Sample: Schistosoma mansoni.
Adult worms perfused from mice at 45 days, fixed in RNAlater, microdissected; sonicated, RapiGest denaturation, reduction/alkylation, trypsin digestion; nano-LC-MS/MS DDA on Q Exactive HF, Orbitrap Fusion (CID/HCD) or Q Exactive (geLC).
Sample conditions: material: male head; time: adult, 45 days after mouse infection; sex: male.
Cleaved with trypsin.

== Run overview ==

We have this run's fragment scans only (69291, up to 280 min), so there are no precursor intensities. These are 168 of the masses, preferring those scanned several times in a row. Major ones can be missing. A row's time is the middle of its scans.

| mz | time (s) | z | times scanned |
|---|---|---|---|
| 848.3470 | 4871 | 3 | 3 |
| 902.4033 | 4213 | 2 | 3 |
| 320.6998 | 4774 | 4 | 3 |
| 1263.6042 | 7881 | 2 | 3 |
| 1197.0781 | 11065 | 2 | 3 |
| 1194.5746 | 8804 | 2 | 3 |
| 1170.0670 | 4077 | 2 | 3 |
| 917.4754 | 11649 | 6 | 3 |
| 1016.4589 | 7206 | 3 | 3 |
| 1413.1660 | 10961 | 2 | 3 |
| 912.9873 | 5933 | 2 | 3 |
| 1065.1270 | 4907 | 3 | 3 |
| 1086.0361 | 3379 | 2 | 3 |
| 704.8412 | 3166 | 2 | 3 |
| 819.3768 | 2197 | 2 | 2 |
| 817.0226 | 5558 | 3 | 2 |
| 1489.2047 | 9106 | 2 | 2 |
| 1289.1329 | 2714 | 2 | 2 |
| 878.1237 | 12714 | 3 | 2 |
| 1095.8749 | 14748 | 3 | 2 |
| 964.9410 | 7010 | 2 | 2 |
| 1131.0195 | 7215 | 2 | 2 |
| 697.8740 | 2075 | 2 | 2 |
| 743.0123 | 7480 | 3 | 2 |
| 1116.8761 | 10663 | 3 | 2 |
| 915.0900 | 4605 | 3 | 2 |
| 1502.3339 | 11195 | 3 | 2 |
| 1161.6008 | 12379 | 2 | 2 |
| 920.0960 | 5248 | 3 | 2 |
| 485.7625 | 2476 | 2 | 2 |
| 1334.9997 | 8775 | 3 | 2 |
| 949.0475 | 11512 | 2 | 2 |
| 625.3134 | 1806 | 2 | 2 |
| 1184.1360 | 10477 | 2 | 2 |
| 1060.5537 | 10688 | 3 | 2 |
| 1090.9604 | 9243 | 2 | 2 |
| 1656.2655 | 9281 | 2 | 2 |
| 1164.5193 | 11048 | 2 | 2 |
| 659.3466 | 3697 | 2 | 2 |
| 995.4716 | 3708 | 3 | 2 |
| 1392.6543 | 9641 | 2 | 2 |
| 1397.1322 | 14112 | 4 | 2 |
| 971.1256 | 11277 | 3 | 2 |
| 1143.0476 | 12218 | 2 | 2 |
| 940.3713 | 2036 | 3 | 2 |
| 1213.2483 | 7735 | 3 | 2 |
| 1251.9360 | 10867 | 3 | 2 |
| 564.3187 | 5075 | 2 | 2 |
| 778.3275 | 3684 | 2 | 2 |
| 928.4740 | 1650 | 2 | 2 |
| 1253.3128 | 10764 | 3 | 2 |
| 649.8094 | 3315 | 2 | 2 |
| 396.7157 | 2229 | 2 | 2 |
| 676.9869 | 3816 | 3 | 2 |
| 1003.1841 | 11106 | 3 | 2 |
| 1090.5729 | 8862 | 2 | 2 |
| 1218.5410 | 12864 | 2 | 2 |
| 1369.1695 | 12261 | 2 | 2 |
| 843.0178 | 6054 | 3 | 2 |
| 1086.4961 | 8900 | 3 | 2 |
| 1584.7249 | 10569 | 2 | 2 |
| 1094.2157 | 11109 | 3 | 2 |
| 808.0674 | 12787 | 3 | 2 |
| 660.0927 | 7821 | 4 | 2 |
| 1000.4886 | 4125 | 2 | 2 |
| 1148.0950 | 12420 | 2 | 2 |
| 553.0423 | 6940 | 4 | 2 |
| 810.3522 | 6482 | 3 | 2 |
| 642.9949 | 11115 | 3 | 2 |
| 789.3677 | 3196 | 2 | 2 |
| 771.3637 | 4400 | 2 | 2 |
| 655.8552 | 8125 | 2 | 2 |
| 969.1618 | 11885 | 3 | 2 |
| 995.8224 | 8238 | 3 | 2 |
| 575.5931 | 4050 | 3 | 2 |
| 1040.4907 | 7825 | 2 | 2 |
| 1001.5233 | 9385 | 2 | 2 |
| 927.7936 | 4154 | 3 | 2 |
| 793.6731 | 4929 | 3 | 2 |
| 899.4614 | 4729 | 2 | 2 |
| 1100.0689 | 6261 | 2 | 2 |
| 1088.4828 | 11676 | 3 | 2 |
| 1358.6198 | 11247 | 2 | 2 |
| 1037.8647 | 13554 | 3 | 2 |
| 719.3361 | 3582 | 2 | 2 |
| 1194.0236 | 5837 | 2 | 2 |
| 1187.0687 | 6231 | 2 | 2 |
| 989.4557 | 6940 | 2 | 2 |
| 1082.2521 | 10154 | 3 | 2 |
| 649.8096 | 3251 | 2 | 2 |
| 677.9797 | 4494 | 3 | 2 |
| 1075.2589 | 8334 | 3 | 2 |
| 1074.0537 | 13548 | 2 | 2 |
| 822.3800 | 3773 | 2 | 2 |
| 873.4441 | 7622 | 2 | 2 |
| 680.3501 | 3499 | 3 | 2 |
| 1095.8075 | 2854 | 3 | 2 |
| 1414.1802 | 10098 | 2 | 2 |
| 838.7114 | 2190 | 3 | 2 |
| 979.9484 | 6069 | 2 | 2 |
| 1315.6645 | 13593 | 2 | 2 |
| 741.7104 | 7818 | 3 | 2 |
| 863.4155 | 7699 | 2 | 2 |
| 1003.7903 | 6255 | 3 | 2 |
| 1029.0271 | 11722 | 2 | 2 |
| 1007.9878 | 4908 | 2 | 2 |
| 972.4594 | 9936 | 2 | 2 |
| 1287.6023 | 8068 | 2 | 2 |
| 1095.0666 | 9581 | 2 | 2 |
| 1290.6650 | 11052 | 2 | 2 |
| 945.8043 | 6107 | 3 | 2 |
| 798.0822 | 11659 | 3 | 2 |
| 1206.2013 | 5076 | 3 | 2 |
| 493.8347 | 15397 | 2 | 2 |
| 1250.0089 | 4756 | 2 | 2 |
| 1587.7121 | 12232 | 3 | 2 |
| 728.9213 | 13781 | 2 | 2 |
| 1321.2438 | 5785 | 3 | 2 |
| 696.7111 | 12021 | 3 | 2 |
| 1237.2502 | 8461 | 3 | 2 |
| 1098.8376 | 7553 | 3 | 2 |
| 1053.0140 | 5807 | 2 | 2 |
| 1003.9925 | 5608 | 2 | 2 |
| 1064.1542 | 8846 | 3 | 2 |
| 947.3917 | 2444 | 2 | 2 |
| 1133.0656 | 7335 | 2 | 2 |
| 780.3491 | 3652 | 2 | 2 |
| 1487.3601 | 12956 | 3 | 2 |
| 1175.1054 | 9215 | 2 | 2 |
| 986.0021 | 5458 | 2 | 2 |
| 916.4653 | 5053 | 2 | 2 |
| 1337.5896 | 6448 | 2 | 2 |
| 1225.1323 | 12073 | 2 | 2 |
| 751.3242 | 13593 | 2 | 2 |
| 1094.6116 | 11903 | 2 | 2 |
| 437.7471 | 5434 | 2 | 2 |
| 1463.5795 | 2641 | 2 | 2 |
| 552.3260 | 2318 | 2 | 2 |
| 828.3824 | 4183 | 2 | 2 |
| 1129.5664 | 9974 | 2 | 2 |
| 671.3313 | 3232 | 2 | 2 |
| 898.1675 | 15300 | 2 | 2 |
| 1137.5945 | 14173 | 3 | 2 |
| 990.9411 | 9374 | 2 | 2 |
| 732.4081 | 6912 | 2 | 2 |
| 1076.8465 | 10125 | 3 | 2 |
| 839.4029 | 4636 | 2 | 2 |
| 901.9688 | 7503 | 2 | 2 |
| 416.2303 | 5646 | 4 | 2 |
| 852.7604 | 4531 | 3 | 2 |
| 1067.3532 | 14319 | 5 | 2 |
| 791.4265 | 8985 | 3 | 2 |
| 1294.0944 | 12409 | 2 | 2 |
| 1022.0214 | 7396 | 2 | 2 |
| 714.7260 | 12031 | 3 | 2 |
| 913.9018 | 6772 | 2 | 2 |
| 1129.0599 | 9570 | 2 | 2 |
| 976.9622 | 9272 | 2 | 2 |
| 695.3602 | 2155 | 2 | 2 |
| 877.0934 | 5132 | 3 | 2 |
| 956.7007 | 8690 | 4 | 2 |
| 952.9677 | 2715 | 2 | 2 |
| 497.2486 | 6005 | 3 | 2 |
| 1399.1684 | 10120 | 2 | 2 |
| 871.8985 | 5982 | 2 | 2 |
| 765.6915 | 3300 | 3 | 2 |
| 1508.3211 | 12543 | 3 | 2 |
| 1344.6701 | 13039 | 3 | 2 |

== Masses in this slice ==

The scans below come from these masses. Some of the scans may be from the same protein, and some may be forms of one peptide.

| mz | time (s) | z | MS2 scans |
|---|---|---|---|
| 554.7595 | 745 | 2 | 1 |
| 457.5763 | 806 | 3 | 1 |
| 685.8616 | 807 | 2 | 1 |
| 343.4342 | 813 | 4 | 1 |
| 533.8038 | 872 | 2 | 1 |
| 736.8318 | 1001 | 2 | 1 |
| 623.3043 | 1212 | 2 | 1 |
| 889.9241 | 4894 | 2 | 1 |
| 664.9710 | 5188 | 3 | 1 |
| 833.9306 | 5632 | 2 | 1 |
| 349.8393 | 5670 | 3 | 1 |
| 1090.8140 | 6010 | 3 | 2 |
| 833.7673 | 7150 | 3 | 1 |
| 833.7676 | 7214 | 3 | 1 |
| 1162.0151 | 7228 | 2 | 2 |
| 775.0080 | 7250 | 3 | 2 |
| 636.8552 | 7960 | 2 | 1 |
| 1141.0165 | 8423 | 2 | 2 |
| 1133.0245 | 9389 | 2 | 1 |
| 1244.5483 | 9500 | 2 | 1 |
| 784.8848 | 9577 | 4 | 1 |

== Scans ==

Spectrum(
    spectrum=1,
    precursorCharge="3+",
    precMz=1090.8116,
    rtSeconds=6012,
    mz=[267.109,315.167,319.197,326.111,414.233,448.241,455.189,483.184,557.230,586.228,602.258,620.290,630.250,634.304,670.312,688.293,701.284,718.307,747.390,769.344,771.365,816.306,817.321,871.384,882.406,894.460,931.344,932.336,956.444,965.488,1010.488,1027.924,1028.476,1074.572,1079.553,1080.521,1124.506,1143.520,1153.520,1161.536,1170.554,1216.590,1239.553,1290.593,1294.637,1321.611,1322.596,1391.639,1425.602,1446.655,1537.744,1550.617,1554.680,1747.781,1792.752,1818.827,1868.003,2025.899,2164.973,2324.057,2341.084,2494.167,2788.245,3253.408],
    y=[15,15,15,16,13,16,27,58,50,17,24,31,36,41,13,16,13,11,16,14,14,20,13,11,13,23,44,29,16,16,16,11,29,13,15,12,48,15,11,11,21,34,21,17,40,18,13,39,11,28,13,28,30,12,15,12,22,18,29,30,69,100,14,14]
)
Explained peaks: y3 +TAK = 319.197, y4 +E = 448.241, y6 +GE = 634.304, y7 +L = 747.390, y8 +F = 894.460, y9 +A = 965.488, y10 +N = 1079.553, y11 +H = 1216.590, y20++ = 1170.554, y24 = 2788.245, b4 = 483.184, b5 +F = 630.250, b6 +A = 701.284, b7 +D = 816.306, b8 +D = 931.344, b12++ = 718.307, b13 +D = 1550.617, b15 +IE = 1792.752, b17++ +FD = 1027.924, y16-NH3 = 1818.827, y20-H2O++ = 1161.536, a4 = 455.189, a5 = 602.258, internal PNRHD = 620.290
First choice: DTEHFADDPNRHDIEFDHNAFLGEETAK [0.99]

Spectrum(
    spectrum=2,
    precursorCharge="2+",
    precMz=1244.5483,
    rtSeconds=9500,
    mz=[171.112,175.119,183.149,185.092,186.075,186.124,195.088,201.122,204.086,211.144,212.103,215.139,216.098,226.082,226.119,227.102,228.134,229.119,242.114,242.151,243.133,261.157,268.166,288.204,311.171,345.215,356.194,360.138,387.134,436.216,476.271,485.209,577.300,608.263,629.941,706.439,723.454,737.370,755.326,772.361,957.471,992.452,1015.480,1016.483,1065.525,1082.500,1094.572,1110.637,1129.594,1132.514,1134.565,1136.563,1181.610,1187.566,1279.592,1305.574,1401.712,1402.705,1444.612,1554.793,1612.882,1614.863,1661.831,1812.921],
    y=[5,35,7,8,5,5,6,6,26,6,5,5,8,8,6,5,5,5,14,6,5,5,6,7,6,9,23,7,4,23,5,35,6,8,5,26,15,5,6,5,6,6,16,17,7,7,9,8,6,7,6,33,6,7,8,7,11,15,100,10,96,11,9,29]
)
Explained peaks: y1 +R = 175.119, y4 +SSS = 436.216, y6 +GD = 608.263, y7 +F = 755.326, y9 +FL = 1015.480, y13 = 1444.612, b3 +NQI = 356.194, b2-NH3 = 226.082, internal GIP = 268.166, y9 M+1 = 1016.483
First choice: NQIIQ(deam)DC(cam)GIPC(cam)GDFLFGDSSSR as its M+1 isotope [0.65]; or NQIIQDC(cam)GIPC(cam)GDFLFGDSSSR as its M+2 isotope [0.25]

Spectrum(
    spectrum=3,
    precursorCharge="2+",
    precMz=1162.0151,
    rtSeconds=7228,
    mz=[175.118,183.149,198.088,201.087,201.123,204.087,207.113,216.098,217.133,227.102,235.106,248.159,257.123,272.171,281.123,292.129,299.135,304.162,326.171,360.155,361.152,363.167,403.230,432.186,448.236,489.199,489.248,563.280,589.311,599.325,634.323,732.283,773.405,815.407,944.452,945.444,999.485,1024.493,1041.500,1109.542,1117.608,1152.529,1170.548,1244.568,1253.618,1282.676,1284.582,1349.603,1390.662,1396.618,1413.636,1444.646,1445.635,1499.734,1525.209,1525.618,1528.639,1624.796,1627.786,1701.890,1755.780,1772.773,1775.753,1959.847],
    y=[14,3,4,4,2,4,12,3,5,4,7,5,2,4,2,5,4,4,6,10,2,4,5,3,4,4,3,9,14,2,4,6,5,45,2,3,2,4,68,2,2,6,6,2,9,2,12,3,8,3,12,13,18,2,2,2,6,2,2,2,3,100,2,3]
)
Explained peaks: y1 +R = 175.118, y2 +E = 304.162, y3 +V = 403.230, y4 +W = 589.311, y6 +PE = 815.407, y7 +E = 944.452, y8 +P = 1041.500, y9 +E = 1170.548, y10 +N = 1284.582, y11 +E = 1413.636, y12 +D = 1528.639, y14 +PF = 1772.773, b2 +AY = 235.106, b3 +Q = 363.167, y8-NH3 = 1024.493, y9-H2O = 1152.529, y11-NH3 = 1396.618, y14-NH3 = 1755.780, b4-H2O = 432.186, a2 = 207.113, internal QS-H2O = 198.088, internal QS = 216.098, internal EP = 227.102, internal YQ = 292.129, internal PFD = 360.155, internal PFDE = 489.199, internal PFDENE = 732.283
First choice: AYQSTPFDENEPEPEWVER [0.99]

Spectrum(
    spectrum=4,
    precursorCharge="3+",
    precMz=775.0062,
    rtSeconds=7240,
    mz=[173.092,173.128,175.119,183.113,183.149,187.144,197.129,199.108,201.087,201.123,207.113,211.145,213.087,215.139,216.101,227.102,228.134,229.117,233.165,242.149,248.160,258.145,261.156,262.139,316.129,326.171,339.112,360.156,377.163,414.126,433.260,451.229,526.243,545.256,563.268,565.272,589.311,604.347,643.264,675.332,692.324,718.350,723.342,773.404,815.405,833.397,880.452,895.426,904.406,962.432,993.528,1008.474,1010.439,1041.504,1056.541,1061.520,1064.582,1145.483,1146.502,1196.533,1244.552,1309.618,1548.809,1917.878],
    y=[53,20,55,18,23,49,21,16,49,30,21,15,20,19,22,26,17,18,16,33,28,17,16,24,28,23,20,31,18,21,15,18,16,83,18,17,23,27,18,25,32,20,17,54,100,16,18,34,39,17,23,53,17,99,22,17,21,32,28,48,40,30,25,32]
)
The same neutral mass as scan 3, in a different charge state and at about the same time. Shared peaks include scan 3's y1, y4, y6 and y8.
Explained peaks: y1 +R = 175.119, y4 +WVE = 589.311, y5 +E = 718.350, y6 +P = 815.405, y8 +PE = 1041.504, a2 = 207.113
First choice: AYQSTPFDENEPEPEWVER [0.90]

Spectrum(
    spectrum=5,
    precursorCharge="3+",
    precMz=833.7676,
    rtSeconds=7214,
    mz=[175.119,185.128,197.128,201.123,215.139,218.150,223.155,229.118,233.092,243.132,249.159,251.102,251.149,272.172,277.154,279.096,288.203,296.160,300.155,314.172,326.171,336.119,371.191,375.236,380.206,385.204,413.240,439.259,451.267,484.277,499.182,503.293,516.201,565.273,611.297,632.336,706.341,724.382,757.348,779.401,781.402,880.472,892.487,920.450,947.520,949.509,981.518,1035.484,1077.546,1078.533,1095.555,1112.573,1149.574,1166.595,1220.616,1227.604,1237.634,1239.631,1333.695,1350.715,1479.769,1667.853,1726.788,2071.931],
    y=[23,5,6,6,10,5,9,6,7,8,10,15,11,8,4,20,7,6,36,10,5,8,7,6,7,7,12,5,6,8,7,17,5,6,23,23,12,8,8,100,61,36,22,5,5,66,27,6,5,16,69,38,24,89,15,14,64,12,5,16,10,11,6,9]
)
Explained peaks: y2 +AK = 218.150, b2 +HL = 251.149, b10 = 1227.604, y2-NH3 = 201.123, y17-H2O++ = 892.487, b3-H2O = 380.206, a2 = 223.155
First choice: HLFYHADTNKDGLLTEAEIIAK [0.55]

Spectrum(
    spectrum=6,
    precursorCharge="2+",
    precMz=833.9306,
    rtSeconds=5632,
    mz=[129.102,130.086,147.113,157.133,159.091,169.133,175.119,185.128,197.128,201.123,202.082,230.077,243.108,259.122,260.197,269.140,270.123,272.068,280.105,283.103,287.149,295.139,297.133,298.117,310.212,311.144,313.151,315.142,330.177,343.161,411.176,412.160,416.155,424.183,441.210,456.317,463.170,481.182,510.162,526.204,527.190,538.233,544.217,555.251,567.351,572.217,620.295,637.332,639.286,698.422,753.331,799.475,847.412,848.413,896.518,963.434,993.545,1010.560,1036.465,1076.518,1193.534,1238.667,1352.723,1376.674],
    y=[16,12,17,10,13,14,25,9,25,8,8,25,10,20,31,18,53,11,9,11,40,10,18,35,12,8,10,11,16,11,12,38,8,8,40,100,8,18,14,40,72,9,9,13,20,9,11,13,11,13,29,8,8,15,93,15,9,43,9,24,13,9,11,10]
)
Explained peaks: y1 +K = 147.113, y2 +I = 260.197, y4 +PV = 456.317, y6 +NQ = 698.422, y7 +T = 799.475, y8 +P = 896.518, y9 +N = 1010.560, y11 +DI = 1238.667, y12 +N = 1352.723, b2 +QW = 315.142, b4 +ND = 544.217, y1-H2O = 129.102, y1-NH3 = 130.086, y5-NH3 = 567.351, y9-NH3 = 993.545, b2-H2O = 297.133, b2-NH3 = 298.117, b3-H2O = 411.176, b3-NH3 = 412.160, b4-H2O = 526.204, b4-NH3 = 527.190, b5-H2O = 639.286, b6-H2O = 753.331, b10-H2O = 1193.534, a2 = 287.149, internal PV-CO = 169.133, internal PV = 197.128, internal ND-CO = 202.082, internal ND = 230.077, internal NQ = 243.108, internal NPT-H2O = 295.139, internal PVI = 310.212, internal NPT = 313.151, internal NDI = 343.161, internal WND = 416.155, internal PTNQ = 441.210, internal PTNQPV = 637.332, imm W = 159.091
First choice: QWNDINPTNQPVIK [0.99]

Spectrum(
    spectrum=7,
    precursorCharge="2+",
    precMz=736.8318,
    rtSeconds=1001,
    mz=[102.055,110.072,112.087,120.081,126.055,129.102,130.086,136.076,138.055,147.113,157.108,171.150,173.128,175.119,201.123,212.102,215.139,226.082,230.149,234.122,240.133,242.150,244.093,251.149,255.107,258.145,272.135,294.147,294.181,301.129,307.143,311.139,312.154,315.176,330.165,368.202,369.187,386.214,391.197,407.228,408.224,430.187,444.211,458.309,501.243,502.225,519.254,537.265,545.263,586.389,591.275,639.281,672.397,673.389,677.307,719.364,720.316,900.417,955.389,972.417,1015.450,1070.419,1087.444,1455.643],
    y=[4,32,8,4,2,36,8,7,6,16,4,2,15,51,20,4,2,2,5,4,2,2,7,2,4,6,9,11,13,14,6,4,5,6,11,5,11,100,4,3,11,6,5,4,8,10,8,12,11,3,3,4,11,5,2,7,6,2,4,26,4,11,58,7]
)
Explained peaks: y1 +R = 175.119, y3 +PN = 386.214, y4 +D = 501.243, b2 +RD = 272.135, b4 +TE = 502.225, b5 +H = 639.281, b8 +FAD = 972.417, b9 +D = 1087.444, y1-H2O = 157.108, y3-H2O = 368.202, y3-NH3 = 369.187, b2-NH3 = 255.107, b8-NH3 = 955.389, b9-NH3 = 1070.419, internal PN = 212.102, imm E = 102.055, imm H = 110.072, imm R-NH3 = 112.087, imm F = 120.081
First choice: RDTEHFADDPNR [0.99]

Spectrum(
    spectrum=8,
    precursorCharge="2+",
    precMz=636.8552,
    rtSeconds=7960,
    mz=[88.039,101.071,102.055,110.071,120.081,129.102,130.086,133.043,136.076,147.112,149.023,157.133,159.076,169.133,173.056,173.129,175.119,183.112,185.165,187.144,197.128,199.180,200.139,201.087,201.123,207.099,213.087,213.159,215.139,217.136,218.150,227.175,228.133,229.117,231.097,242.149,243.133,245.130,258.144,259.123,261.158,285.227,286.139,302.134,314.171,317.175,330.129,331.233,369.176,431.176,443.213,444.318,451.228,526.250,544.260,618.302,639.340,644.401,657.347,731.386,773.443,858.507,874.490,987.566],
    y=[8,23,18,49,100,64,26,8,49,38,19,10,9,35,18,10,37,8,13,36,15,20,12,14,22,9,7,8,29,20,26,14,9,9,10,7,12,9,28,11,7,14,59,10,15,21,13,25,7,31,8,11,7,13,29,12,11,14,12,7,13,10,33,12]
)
Explained peaks: y1 +K = 147.112, y2 +A = 218.150, y3 +I = 331.233, y4 +I = 444.318, y6 +AE = 644.401, y7 +E = 773.443, y8 +T = 874.490, y9 +L = 987.566, b2 +DG = 173.056, b3 +L = 286.139, y1-H2O = 129.102, y1-NH3 = 130.086, y2-H2O = 200.139, y2-NH3 = 201.123, a1 = 88.039, a3 = 258.144, internal TEA = 302.134, internal AEI = 314.171, internal EAE = 330.129, internal TEAE = 431.176, internal EAEI = 443.213, imm E = 102.055
First choice: DGLLTEAEIIAK [0.99]

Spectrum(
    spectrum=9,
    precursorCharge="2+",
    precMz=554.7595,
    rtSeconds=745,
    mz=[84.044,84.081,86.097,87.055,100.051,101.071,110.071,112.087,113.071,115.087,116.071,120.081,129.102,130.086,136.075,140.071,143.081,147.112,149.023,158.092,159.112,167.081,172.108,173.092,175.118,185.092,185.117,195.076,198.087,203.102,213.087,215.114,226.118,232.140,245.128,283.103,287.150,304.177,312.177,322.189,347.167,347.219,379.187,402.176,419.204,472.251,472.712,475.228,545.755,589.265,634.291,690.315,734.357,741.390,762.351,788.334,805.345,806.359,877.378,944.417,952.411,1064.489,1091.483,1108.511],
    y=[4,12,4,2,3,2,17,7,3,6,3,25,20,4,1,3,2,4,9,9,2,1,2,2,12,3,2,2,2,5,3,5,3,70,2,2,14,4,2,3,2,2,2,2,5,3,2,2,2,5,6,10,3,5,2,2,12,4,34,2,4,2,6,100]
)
Explained peaks: y1 +R = 175.118, y2 +G = 232.140, y3 +D = 347.167, y4 +Q = 475.228, y5 +N = 589.265, y6 +T = 690.315, y7 +D = 805.345, b2 +FR = 304.177, b3 +D = 419.204, b5 +TN = 634.291, b6 +Q = 762.351, b7 +D = 877.378, y1-NH3 = 158.092, y2-NH3 = 215.114, y8-NH3 = 944.417, y8-NH3++ = 472.712, b2-NH3 = 287.150, b3-NH3 = 402.176, a6 = 734.357, prec-H2O++ = 545.755, prec = 1108.511, imm Q-NH3 = 84.044, imm N = 87.055, imm Q = 101.071, imm R-NH3 = 112.087, imm F = 120.081
First choice: FRDTNQDGR [0.99]

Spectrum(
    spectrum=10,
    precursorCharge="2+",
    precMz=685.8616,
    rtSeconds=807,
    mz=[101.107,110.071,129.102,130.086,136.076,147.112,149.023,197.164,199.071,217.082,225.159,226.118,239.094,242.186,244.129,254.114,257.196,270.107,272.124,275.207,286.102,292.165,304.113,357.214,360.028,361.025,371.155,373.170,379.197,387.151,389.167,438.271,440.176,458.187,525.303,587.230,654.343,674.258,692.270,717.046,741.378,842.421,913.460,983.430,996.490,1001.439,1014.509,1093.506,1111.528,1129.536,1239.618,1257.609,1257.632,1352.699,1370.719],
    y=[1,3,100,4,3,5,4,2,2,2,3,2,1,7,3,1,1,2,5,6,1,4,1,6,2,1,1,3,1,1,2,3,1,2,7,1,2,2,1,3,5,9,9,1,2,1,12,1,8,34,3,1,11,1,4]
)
Explained peaks: y1 +K = 147.112, y2 +K = 275.207, y3 +Y = 438.271, y4 +S = 525.303, y5 +E = 654.343, y6 +S = 741.378, y7 +T = 842.421, y8 +A = 913.460, y9 +T = 1014.509, y10 +D = 1129.536, y11 +K = 1257.632, b2 +LK = 242.186, b3 +D = 357.214, y1-H2O = 129.102, y1-NH3 = 130.086, y2-H2O = 257.196, y9-H2O = 996.490, y10-H2O = 1111.528, y11-H2O = 1239.618, b2-NH3 = 225.159, prec = 1370.719, internal DT-H2O = 199.071, internal DT = 217.082, internal KD = 244.129, internal SES-H2O = 286.102, internal YK = 292.165, internal SES = 304.113, internal SYK = 379.197, internal DTAT = 389.167, imm K = 101.107, imm Y = 136.076
First choice: LKDTATSESYKK [0.99]

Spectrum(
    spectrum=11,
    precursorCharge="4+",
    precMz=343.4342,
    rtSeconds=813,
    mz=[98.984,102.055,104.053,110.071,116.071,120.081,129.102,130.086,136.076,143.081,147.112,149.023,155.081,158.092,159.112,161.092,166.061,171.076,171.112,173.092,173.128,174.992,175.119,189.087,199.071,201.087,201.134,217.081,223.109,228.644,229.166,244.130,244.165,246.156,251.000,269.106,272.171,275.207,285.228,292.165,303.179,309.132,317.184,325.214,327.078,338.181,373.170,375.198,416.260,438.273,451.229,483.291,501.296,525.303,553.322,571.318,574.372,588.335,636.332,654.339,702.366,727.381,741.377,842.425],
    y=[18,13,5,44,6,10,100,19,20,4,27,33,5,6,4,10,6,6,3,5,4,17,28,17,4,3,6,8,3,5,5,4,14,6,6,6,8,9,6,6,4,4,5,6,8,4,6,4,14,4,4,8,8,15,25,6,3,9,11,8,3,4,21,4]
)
The same neutral mass as scan 10, in a different charge state and at about the same time. The peaks in common include that scan's y1, y2, y3, y4, y5, y6 and y7.
Explained peaks: y1 +K = 147.112, y2 +K = 275.207, y3 +Y = 438.273, y4 +S = 525.303, y5 +E = 654.339, y6 +S = 741.377, y7 +T = 842.425, y1-H2O = 129.102, y1-NH3 = 130.086, y5-H2O = 636.332, imm E = 102.055, imm Y = 136.076
First choice: LKDTATSESYKK [0.99]

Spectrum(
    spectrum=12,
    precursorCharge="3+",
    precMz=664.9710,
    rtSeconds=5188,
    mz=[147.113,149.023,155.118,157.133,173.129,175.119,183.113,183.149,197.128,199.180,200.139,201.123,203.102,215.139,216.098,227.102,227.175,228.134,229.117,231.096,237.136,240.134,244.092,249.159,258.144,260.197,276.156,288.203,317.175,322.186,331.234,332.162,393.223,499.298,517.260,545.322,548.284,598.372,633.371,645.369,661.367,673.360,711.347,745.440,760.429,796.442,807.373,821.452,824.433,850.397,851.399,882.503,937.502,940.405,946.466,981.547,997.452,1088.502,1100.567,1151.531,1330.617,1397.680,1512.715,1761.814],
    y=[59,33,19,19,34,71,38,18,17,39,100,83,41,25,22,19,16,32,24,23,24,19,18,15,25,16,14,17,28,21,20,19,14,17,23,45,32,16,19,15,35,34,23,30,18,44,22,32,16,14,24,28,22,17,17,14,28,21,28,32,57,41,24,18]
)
Explained peaks: y1 +R = 175.119, y4 +PNM = 517.260, y5 +R = 673.360, y9 = 1151.531, y11 +FV = 1397.680, y12 +D = 1512.715, y13++ +T = 807.373, b2 +TE = 231.096, y8-NH3 = 997.452, a2 = 203.102
First choice: TEFTDFVHPEDRPNMR as its M+2 isotope [0.99]

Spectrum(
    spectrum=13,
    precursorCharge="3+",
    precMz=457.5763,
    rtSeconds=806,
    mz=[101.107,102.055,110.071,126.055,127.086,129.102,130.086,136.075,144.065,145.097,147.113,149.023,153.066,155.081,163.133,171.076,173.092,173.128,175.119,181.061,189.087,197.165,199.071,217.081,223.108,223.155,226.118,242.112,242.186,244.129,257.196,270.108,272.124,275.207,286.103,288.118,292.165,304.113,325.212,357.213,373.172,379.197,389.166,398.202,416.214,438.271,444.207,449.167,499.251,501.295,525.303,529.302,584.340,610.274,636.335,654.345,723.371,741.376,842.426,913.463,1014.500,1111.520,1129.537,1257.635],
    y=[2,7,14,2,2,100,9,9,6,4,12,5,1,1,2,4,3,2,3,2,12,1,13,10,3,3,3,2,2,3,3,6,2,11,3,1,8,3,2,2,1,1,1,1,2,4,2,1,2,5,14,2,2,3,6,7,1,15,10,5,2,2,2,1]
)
The same neutral mass as scan 11, at another charge and at about the same time. The peaks in common include scan 11's y1, y2, y3, y4, y5, y6 and y7.
Explained peaks: y1 +K = 147.113, y2 +K = 275.207, y3 +Y = 438.271, y4 +S = 525.303, y5 +E = 654.345, y6 +S = 741.376, y7 +T = 842.426, y8 +A = 913.463, y10 +DT = 1129.537, y11 +K = 1257.635, b2 +LK = 242.186, b3 +D = 357.213, b5 +TA = 529.302, y1-H2O = 129.102, y1-NH3 = 130.086, y2-H2O = 257.196, y5-H2O = 636.335, y6-H2O = 723.371, y9-NH3++ = 499.251, y10-H2O = 1111.520, internal DTA-H2O = 270.108, internal SES-H2O = 286.103, internal DTA = 288.118, internal SES = 304.113, internal SYK = 379.197, internal DTAT = 389.166, internal KDTA = 416.214, imm K = 101.107, imm E = 102.055, imm Y = 136.075
First choice: LKDTATSESYKK [0.99]

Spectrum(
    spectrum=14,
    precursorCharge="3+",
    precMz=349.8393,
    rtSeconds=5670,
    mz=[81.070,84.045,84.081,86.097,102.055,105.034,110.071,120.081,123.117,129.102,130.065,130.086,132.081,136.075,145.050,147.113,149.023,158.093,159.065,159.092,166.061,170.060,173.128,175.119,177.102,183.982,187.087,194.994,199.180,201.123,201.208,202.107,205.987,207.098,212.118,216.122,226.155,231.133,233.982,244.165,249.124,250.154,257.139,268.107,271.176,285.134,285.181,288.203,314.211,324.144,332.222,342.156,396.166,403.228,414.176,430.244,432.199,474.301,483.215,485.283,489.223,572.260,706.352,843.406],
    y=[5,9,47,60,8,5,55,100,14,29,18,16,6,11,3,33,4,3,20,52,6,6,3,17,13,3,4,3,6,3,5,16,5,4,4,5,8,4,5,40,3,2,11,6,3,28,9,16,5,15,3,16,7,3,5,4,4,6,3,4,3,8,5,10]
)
Explained peaks: y1 +K = 147.113, y2 +P = 244.165, y3 +W = 430.244, y5 +FE = 706.352, y6 +H = 843.406, b3 +GFH = 342.156, b4 +F = 489.223, y1-H2O = 129.102, y1-NH3 = 130.086, y2-H2O = 226.155, b2-H2O = 187.087, b3-H2O = 324.144, a2 = 177.102, internal FH-CO = 257.139, internal FH = 285.134, internal HFE-H2O = 396.166, internal HFE = 414.176, internal FHF = 432.199, imm E-H2O = 84.045, imm K-NH3 = 84.081, imm E = 102.055, imm H = 110.071, imm F = 120.081, imm W = 159.092
First choice: GFHFEWPK [0.99]

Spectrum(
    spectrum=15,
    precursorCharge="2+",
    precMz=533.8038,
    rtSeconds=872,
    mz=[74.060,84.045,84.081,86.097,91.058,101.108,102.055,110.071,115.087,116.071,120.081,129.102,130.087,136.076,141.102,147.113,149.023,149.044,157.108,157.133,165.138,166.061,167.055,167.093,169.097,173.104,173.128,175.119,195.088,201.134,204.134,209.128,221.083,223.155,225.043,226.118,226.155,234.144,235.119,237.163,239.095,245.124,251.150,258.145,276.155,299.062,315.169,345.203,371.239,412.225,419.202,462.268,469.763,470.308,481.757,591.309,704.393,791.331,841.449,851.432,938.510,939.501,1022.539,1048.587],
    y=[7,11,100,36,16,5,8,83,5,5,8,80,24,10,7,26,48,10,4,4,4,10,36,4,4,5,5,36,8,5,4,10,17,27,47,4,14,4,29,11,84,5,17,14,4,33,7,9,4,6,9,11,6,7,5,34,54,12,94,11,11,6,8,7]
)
Explained peaks: y1 +R = 175.119, y4 +TVS = 462.268, y5 +E = 591.309, y6 +L = 704.393, y7 +H = 841.449, y8 +P = 938.510, b2 +KP = 226.155, y1-H2O = 157.108, y2-NH3 = 245.124, y7-H2O++ = 412.225, b2-NH3 = 209.128, b3-H2O = 345.203, a1 = 101.108, imm T = 74.060, imm E-H2O = 84.045, imm K-NH3 = 84.081, imm L/I = 86.097, imm E = 102.055, imm H = 110.071
First choice: KPHLETVSR [0.99]

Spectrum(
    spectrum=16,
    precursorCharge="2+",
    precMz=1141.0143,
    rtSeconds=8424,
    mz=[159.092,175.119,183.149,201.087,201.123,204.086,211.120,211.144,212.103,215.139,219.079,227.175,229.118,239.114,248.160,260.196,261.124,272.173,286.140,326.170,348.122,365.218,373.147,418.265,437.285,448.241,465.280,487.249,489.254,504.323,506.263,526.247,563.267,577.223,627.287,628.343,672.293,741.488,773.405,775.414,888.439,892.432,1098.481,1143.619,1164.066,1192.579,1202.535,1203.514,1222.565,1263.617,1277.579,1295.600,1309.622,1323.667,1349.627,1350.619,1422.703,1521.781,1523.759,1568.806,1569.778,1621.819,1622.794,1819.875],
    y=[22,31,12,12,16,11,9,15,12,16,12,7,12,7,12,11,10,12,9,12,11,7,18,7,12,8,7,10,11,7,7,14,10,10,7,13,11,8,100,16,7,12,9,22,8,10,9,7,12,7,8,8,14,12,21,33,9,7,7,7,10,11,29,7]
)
Explained peaks: y2 +TK = 248.160, y4 +AE = 448.241, y5 +D = 563.267, y7 +PI = 773.405, y8 +D = 888.439, y12 = 1349.627, b2 +AE = 201.087, b6 = 672.293, b10-H2O = 1098.481, internal EVG = 286.140, internal DPI = 326.170, internal PIDAE = 526.247, internal PSNYD = 577.223, imm W = 159.092, y12 M+1 = 1350.619
First choice: AEVGEWIM(ox)PSNYDPIDAETK [0.90]

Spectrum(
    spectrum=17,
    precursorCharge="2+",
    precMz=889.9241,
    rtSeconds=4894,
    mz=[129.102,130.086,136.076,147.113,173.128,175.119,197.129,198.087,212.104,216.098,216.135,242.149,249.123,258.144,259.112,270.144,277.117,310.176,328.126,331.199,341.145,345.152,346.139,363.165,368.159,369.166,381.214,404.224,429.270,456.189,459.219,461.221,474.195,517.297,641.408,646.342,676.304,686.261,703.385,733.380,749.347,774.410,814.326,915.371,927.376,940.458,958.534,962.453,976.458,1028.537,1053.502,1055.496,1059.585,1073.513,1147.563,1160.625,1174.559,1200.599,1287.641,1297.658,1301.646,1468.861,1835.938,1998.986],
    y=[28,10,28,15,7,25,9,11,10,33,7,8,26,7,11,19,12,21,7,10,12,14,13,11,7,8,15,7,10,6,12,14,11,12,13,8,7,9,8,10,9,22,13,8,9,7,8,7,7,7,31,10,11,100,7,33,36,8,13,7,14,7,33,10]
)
Explained peaks: y1 +K = 147.113, y4 +EQL = 517.297, y5 +E = 646.342, y6 +S = 733.380, y8 +NE = 976.458, y9 +P = 1073.513, y10 +T = 1174.559, y11 +L = 1287.641, b2 +EF = 277.117, y1-H2O = 129.102, y1-NH3 = 130.086, y9-H2O = 1055.496, b3-H2O = 346.139, b4-H2O = 474.195, a2 = 249.123, internal PNE = 341.145, internal FSQ = 363.165, internal PNESEE = 686.261
First choice: EFSQLTPNESEEQLK [0.99]

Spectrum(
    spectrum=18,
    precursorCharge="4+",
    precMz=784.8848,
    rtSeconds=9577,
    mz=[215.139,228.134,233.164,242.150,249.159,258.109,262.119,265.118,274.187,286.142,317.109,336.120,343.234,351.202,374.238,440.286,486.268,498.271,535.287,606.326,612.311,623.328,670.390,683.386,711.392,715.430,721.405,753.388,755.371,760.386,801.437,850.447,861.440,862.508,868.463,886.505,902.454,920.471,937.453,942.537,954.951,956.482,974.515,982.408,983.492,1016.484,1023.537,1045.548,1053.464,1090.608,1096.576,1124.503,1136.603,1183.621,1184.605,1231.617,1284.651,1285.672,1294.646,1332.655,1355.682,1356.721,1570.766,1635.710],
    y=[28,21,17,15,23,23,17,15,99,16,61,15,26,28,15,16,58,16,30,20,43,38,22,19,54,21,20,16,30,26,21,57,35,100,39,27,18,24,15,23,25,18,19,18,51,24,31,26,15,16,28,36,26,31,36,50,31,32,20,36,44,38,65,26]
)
Explained peaks: none
First choice: no peptide assigned

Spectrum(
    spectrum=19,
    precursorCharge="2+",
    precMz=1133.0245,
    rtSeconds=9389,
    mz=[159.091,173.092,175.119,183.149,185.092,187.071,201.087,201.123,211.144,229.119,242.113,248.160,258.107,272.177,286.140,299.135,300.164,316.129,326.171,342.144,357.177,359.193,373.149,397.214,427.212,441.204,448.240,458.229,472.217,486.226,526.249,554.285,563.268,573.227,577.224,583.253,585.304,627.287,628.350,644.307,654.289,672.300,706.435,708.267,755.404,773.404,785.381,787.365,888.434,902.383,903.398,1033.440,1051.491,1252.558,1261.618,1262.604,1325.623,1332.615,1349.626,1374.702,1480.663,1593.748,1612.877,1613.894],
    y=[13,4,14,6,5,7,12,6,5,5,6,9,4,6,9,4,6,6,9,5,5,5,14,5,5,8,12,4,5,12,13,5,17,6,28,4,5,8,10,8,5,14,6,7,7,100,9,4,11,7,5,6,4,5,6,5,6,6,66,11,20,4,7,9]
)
Against scan 16, the neutral mass is about 15.98 Da lighter. Recurring here: scan 16's b2, b6, y2, y4, y5, y7, y8 and y12.
Explained peaks: y2 +TK = 248.160, y4 +AE = 448.240, y5 +D = 563.268, y7 +PI = 773.404, y8 +D = 888.434, y9 +Y = 1051.491, y11 +SN = 1252.558, y12 +P = 1349.626, y13 +M = 1480.663, y14 +I = 1593.748, b2 +AE = 201.087, b4 +VG = 357.177, b5 +E = 486.226, b6 +W = 672.300, b7 +I = 785.381, y3-H2O = 359.193, b6-H2O = 654.289, a2 = 173.092, a6 = 644.307, internal PI-CO = 183.149, internal PS = 185.092, internal GE = 187.071, internal EV-CO = 201.123, internal PI = 211.144, internal EV = 229.119, internal EVG = 286.140, internal PSN = 299.135, internal EW = 316.129, internal DPI = 326.171, internal GEW = 373.149, internal VGEW = 472.217, internal PIDAE = 526.249, internal PSNYD = 577.224, imm W = 159.091
First choice: AEVGEWIMPSNYDPIDAETK [0.99]

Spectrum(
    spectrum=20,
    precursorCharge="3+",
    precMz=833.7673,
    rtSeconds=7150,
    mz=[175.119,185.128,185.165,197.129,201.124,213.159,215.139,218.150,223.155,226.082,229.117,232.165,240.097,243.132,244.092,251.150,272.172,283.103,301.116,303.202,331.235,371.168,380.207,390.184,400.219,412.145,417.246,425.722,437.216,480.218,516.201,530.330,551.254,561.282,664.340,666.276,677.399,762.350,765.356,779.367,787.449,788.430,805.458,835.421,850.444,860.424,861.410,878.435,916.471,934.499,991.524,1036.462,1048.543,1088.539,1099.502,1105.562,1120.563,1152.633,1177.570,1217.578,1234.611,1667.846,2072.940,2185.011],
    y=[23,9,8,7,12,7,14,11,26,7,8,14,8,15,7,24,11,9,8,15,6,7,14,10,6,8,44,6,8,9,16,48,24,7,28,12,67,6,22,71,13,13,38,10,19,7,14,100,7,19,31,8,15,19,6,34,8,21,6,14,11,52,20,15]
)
Explained peaks: y2 +AK = 218.150, y3 +I = 331.235, b2 +HL = 251.150, b4 +FY = 561.282, b9 = 1099.502, y2-NH3 = 201.124, b3-H2O = 380.207, a2 = 223.155
First choice: HLFYHADTNKDGLLTEAEIIAK [0.60]

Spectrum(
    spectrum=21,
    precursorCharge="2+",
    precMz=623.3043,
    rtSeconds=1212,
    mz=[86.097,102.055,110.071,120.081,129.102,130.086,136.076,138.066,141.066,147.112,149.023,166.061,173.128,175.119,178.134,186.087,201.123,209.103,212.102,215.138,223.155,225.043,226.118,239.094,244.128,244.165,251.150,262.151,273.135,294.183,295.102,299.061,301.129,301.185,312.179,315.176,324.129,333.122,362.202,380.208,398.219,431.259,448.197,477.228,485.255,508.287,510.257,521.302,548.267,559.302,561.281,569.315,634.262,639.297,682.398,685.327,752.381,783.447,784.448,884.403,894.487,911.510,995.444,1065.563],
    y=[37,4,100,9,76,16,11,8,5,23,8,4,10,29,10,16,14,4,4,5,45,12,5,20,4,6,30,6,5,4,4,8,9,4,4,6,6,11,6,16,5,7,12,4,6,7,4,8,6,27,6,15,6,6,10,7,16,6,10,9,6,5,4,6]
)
Explained peaks: y1 +K = 147.112, y3 +TN = 362.202, y4 +D = 477.228, y5 +A = 548.267, y6 +H = 685.327, y8 +FY = 995.444, b2 +HL = 251.150, b3 +F = 398.219, b4 +Y = 561.281, b7 +HAD = 884.403, y1-H2O = 129.102, y1-NH3 = 130.086, y2-NH3 = 244.128, b3-H2O = 380.208, a2 = 223.155, internal HA = 209.103, internal YH-CO = 273.135, internal YH = 301.129, internal HAD = 324.129, internal FYH = 448.197, imm L/I = 86.097, imm H = 110.071, imm F = 120.081, imm Y = 136.076
First choice: HLFYHADTNK [0.99]
Likely interfering peptide: GGAM(ox)QTISAVHR, charge 2, m/z 622.32; its peaks: y1 = 175.119, b3 = 186.087, y2 = 312.179, b4 = 333.122, y5 = 569.315, y6 = 682.398, y7 = 783.447

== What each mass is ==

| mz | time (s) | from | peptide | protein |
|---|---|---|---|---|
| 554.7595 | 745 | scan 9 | FRDTNQDGR | Reticulocalbin-3 (A0A3Q0KPD3) |
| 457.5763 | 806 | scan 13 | LKDTATSESYKK | Reticulocalbin-3 (A0A3Q0KPD3) |
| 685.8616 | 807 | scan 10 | LKDTATSESYKK | Reticulocalbin-3 (A0A3Q0KPD3) |
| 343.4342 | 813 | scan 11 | LKDTATSESYKK | Reticulocalbin-3 (A0A3Q0KPD3) |
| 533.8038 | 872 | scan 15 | KPHLETVSR | Reticulocalbin-3 (A0A3Q0KPD3) |
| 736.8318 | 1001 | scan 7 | RDTEHFADDPNR | Reticulocalbin-3 (A0A3Q0KPD3) |
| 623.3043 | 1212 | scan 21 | HLFYHADTNK | Reticulocalbin-3 (A0A3Q0KPD3) |
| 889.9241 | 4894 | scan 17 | EFSQLTPNESEEQLK | Reticulocalbin-3 (A0A3Q0KPD3) |
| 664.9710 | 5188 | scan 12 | TEFTDFVHPEDRPNMR as its M+2 isotope | Reticulocalbin-3 (A0A3Q0KPD3) |
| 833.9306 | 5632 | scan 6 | QWNDINPTNQPVIK | Reticulocalbin-3 (A0A3Q0KPD3) |
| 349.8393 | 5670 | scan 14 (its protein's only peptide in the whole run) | GFHFEWPK | Putative frizzled (A0A3Q0KT77) (rests on one peptide) |
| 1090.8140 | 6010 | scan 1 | DTEHFADDPNRHDIEFDHNAFLGEETAK | Reticulocalbin-3 (A0A3Q0KPD3) |
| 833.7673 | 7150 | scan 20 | HLFYHADTNKDGLLTEAEIIAK (uncertain) | Reticulocalbin-3 (A0A3Q0KPD3), if the peptide is right |
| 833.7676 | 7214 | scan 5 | HLFYHADTNKDGLLTEAEIIAK (uncertain) | Reticulocalbin-3 (A0A3Q0KPD3), if the peptide is right |
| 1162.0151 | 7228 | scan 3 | AYQSTPFDENEPEPEWVER | Reticulocalbin-3 (A0A3Q0KPD3) |
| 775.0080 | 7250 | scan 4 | AYQSTPFDENEPEPEWVER | Reticulocalbin-3 (A0A3Q0KPD3) |
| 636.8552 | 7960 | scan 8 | DGLLTEAEIIAK | Reticulocalbin-3 (A0A3Q0KPD3) |
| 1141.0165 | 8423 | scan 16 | AEVGEWIM(ox)PSNYDPIDAETK | Reticulocalbin-3 (A0A3Q0KPD3) |
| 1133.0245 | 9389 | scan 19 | AEVGEWIMPSNYDPIDAETK | Reticulocalbin-3 (A0A3Q0KPD3) |
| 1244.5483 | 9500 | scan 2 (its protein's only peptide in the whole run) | NQIIQ(deam)DC(cam)GIPC(cam)GDFLFGDSSSR as its M+1 isotope (uncertain) | Putative frizzled (A0A3Q0KT77) (rests on one peptide) |
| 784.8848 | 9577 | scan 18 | unassigned | - |

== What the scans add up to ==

- Scans 1, 3, 4, 6, 7, 8, 9, 10, 11, 12, 13, 15, 16, 17, 19 and 21: 12 peptides of Reticulocalbin-3 (A0A3Q0KPD3). These scans cover residues 22-74, 112-125, 141-152, 175-190, 221-239, 247-255 and 259-300 of its 322 residues. Scans 5 and 20 may belong here too.
- Scans 2 and 14: 2 peptides of Putative frizzled (A0A3Q0KT77). These scans cover residues 124-131 and 181-202 of its 698 residues.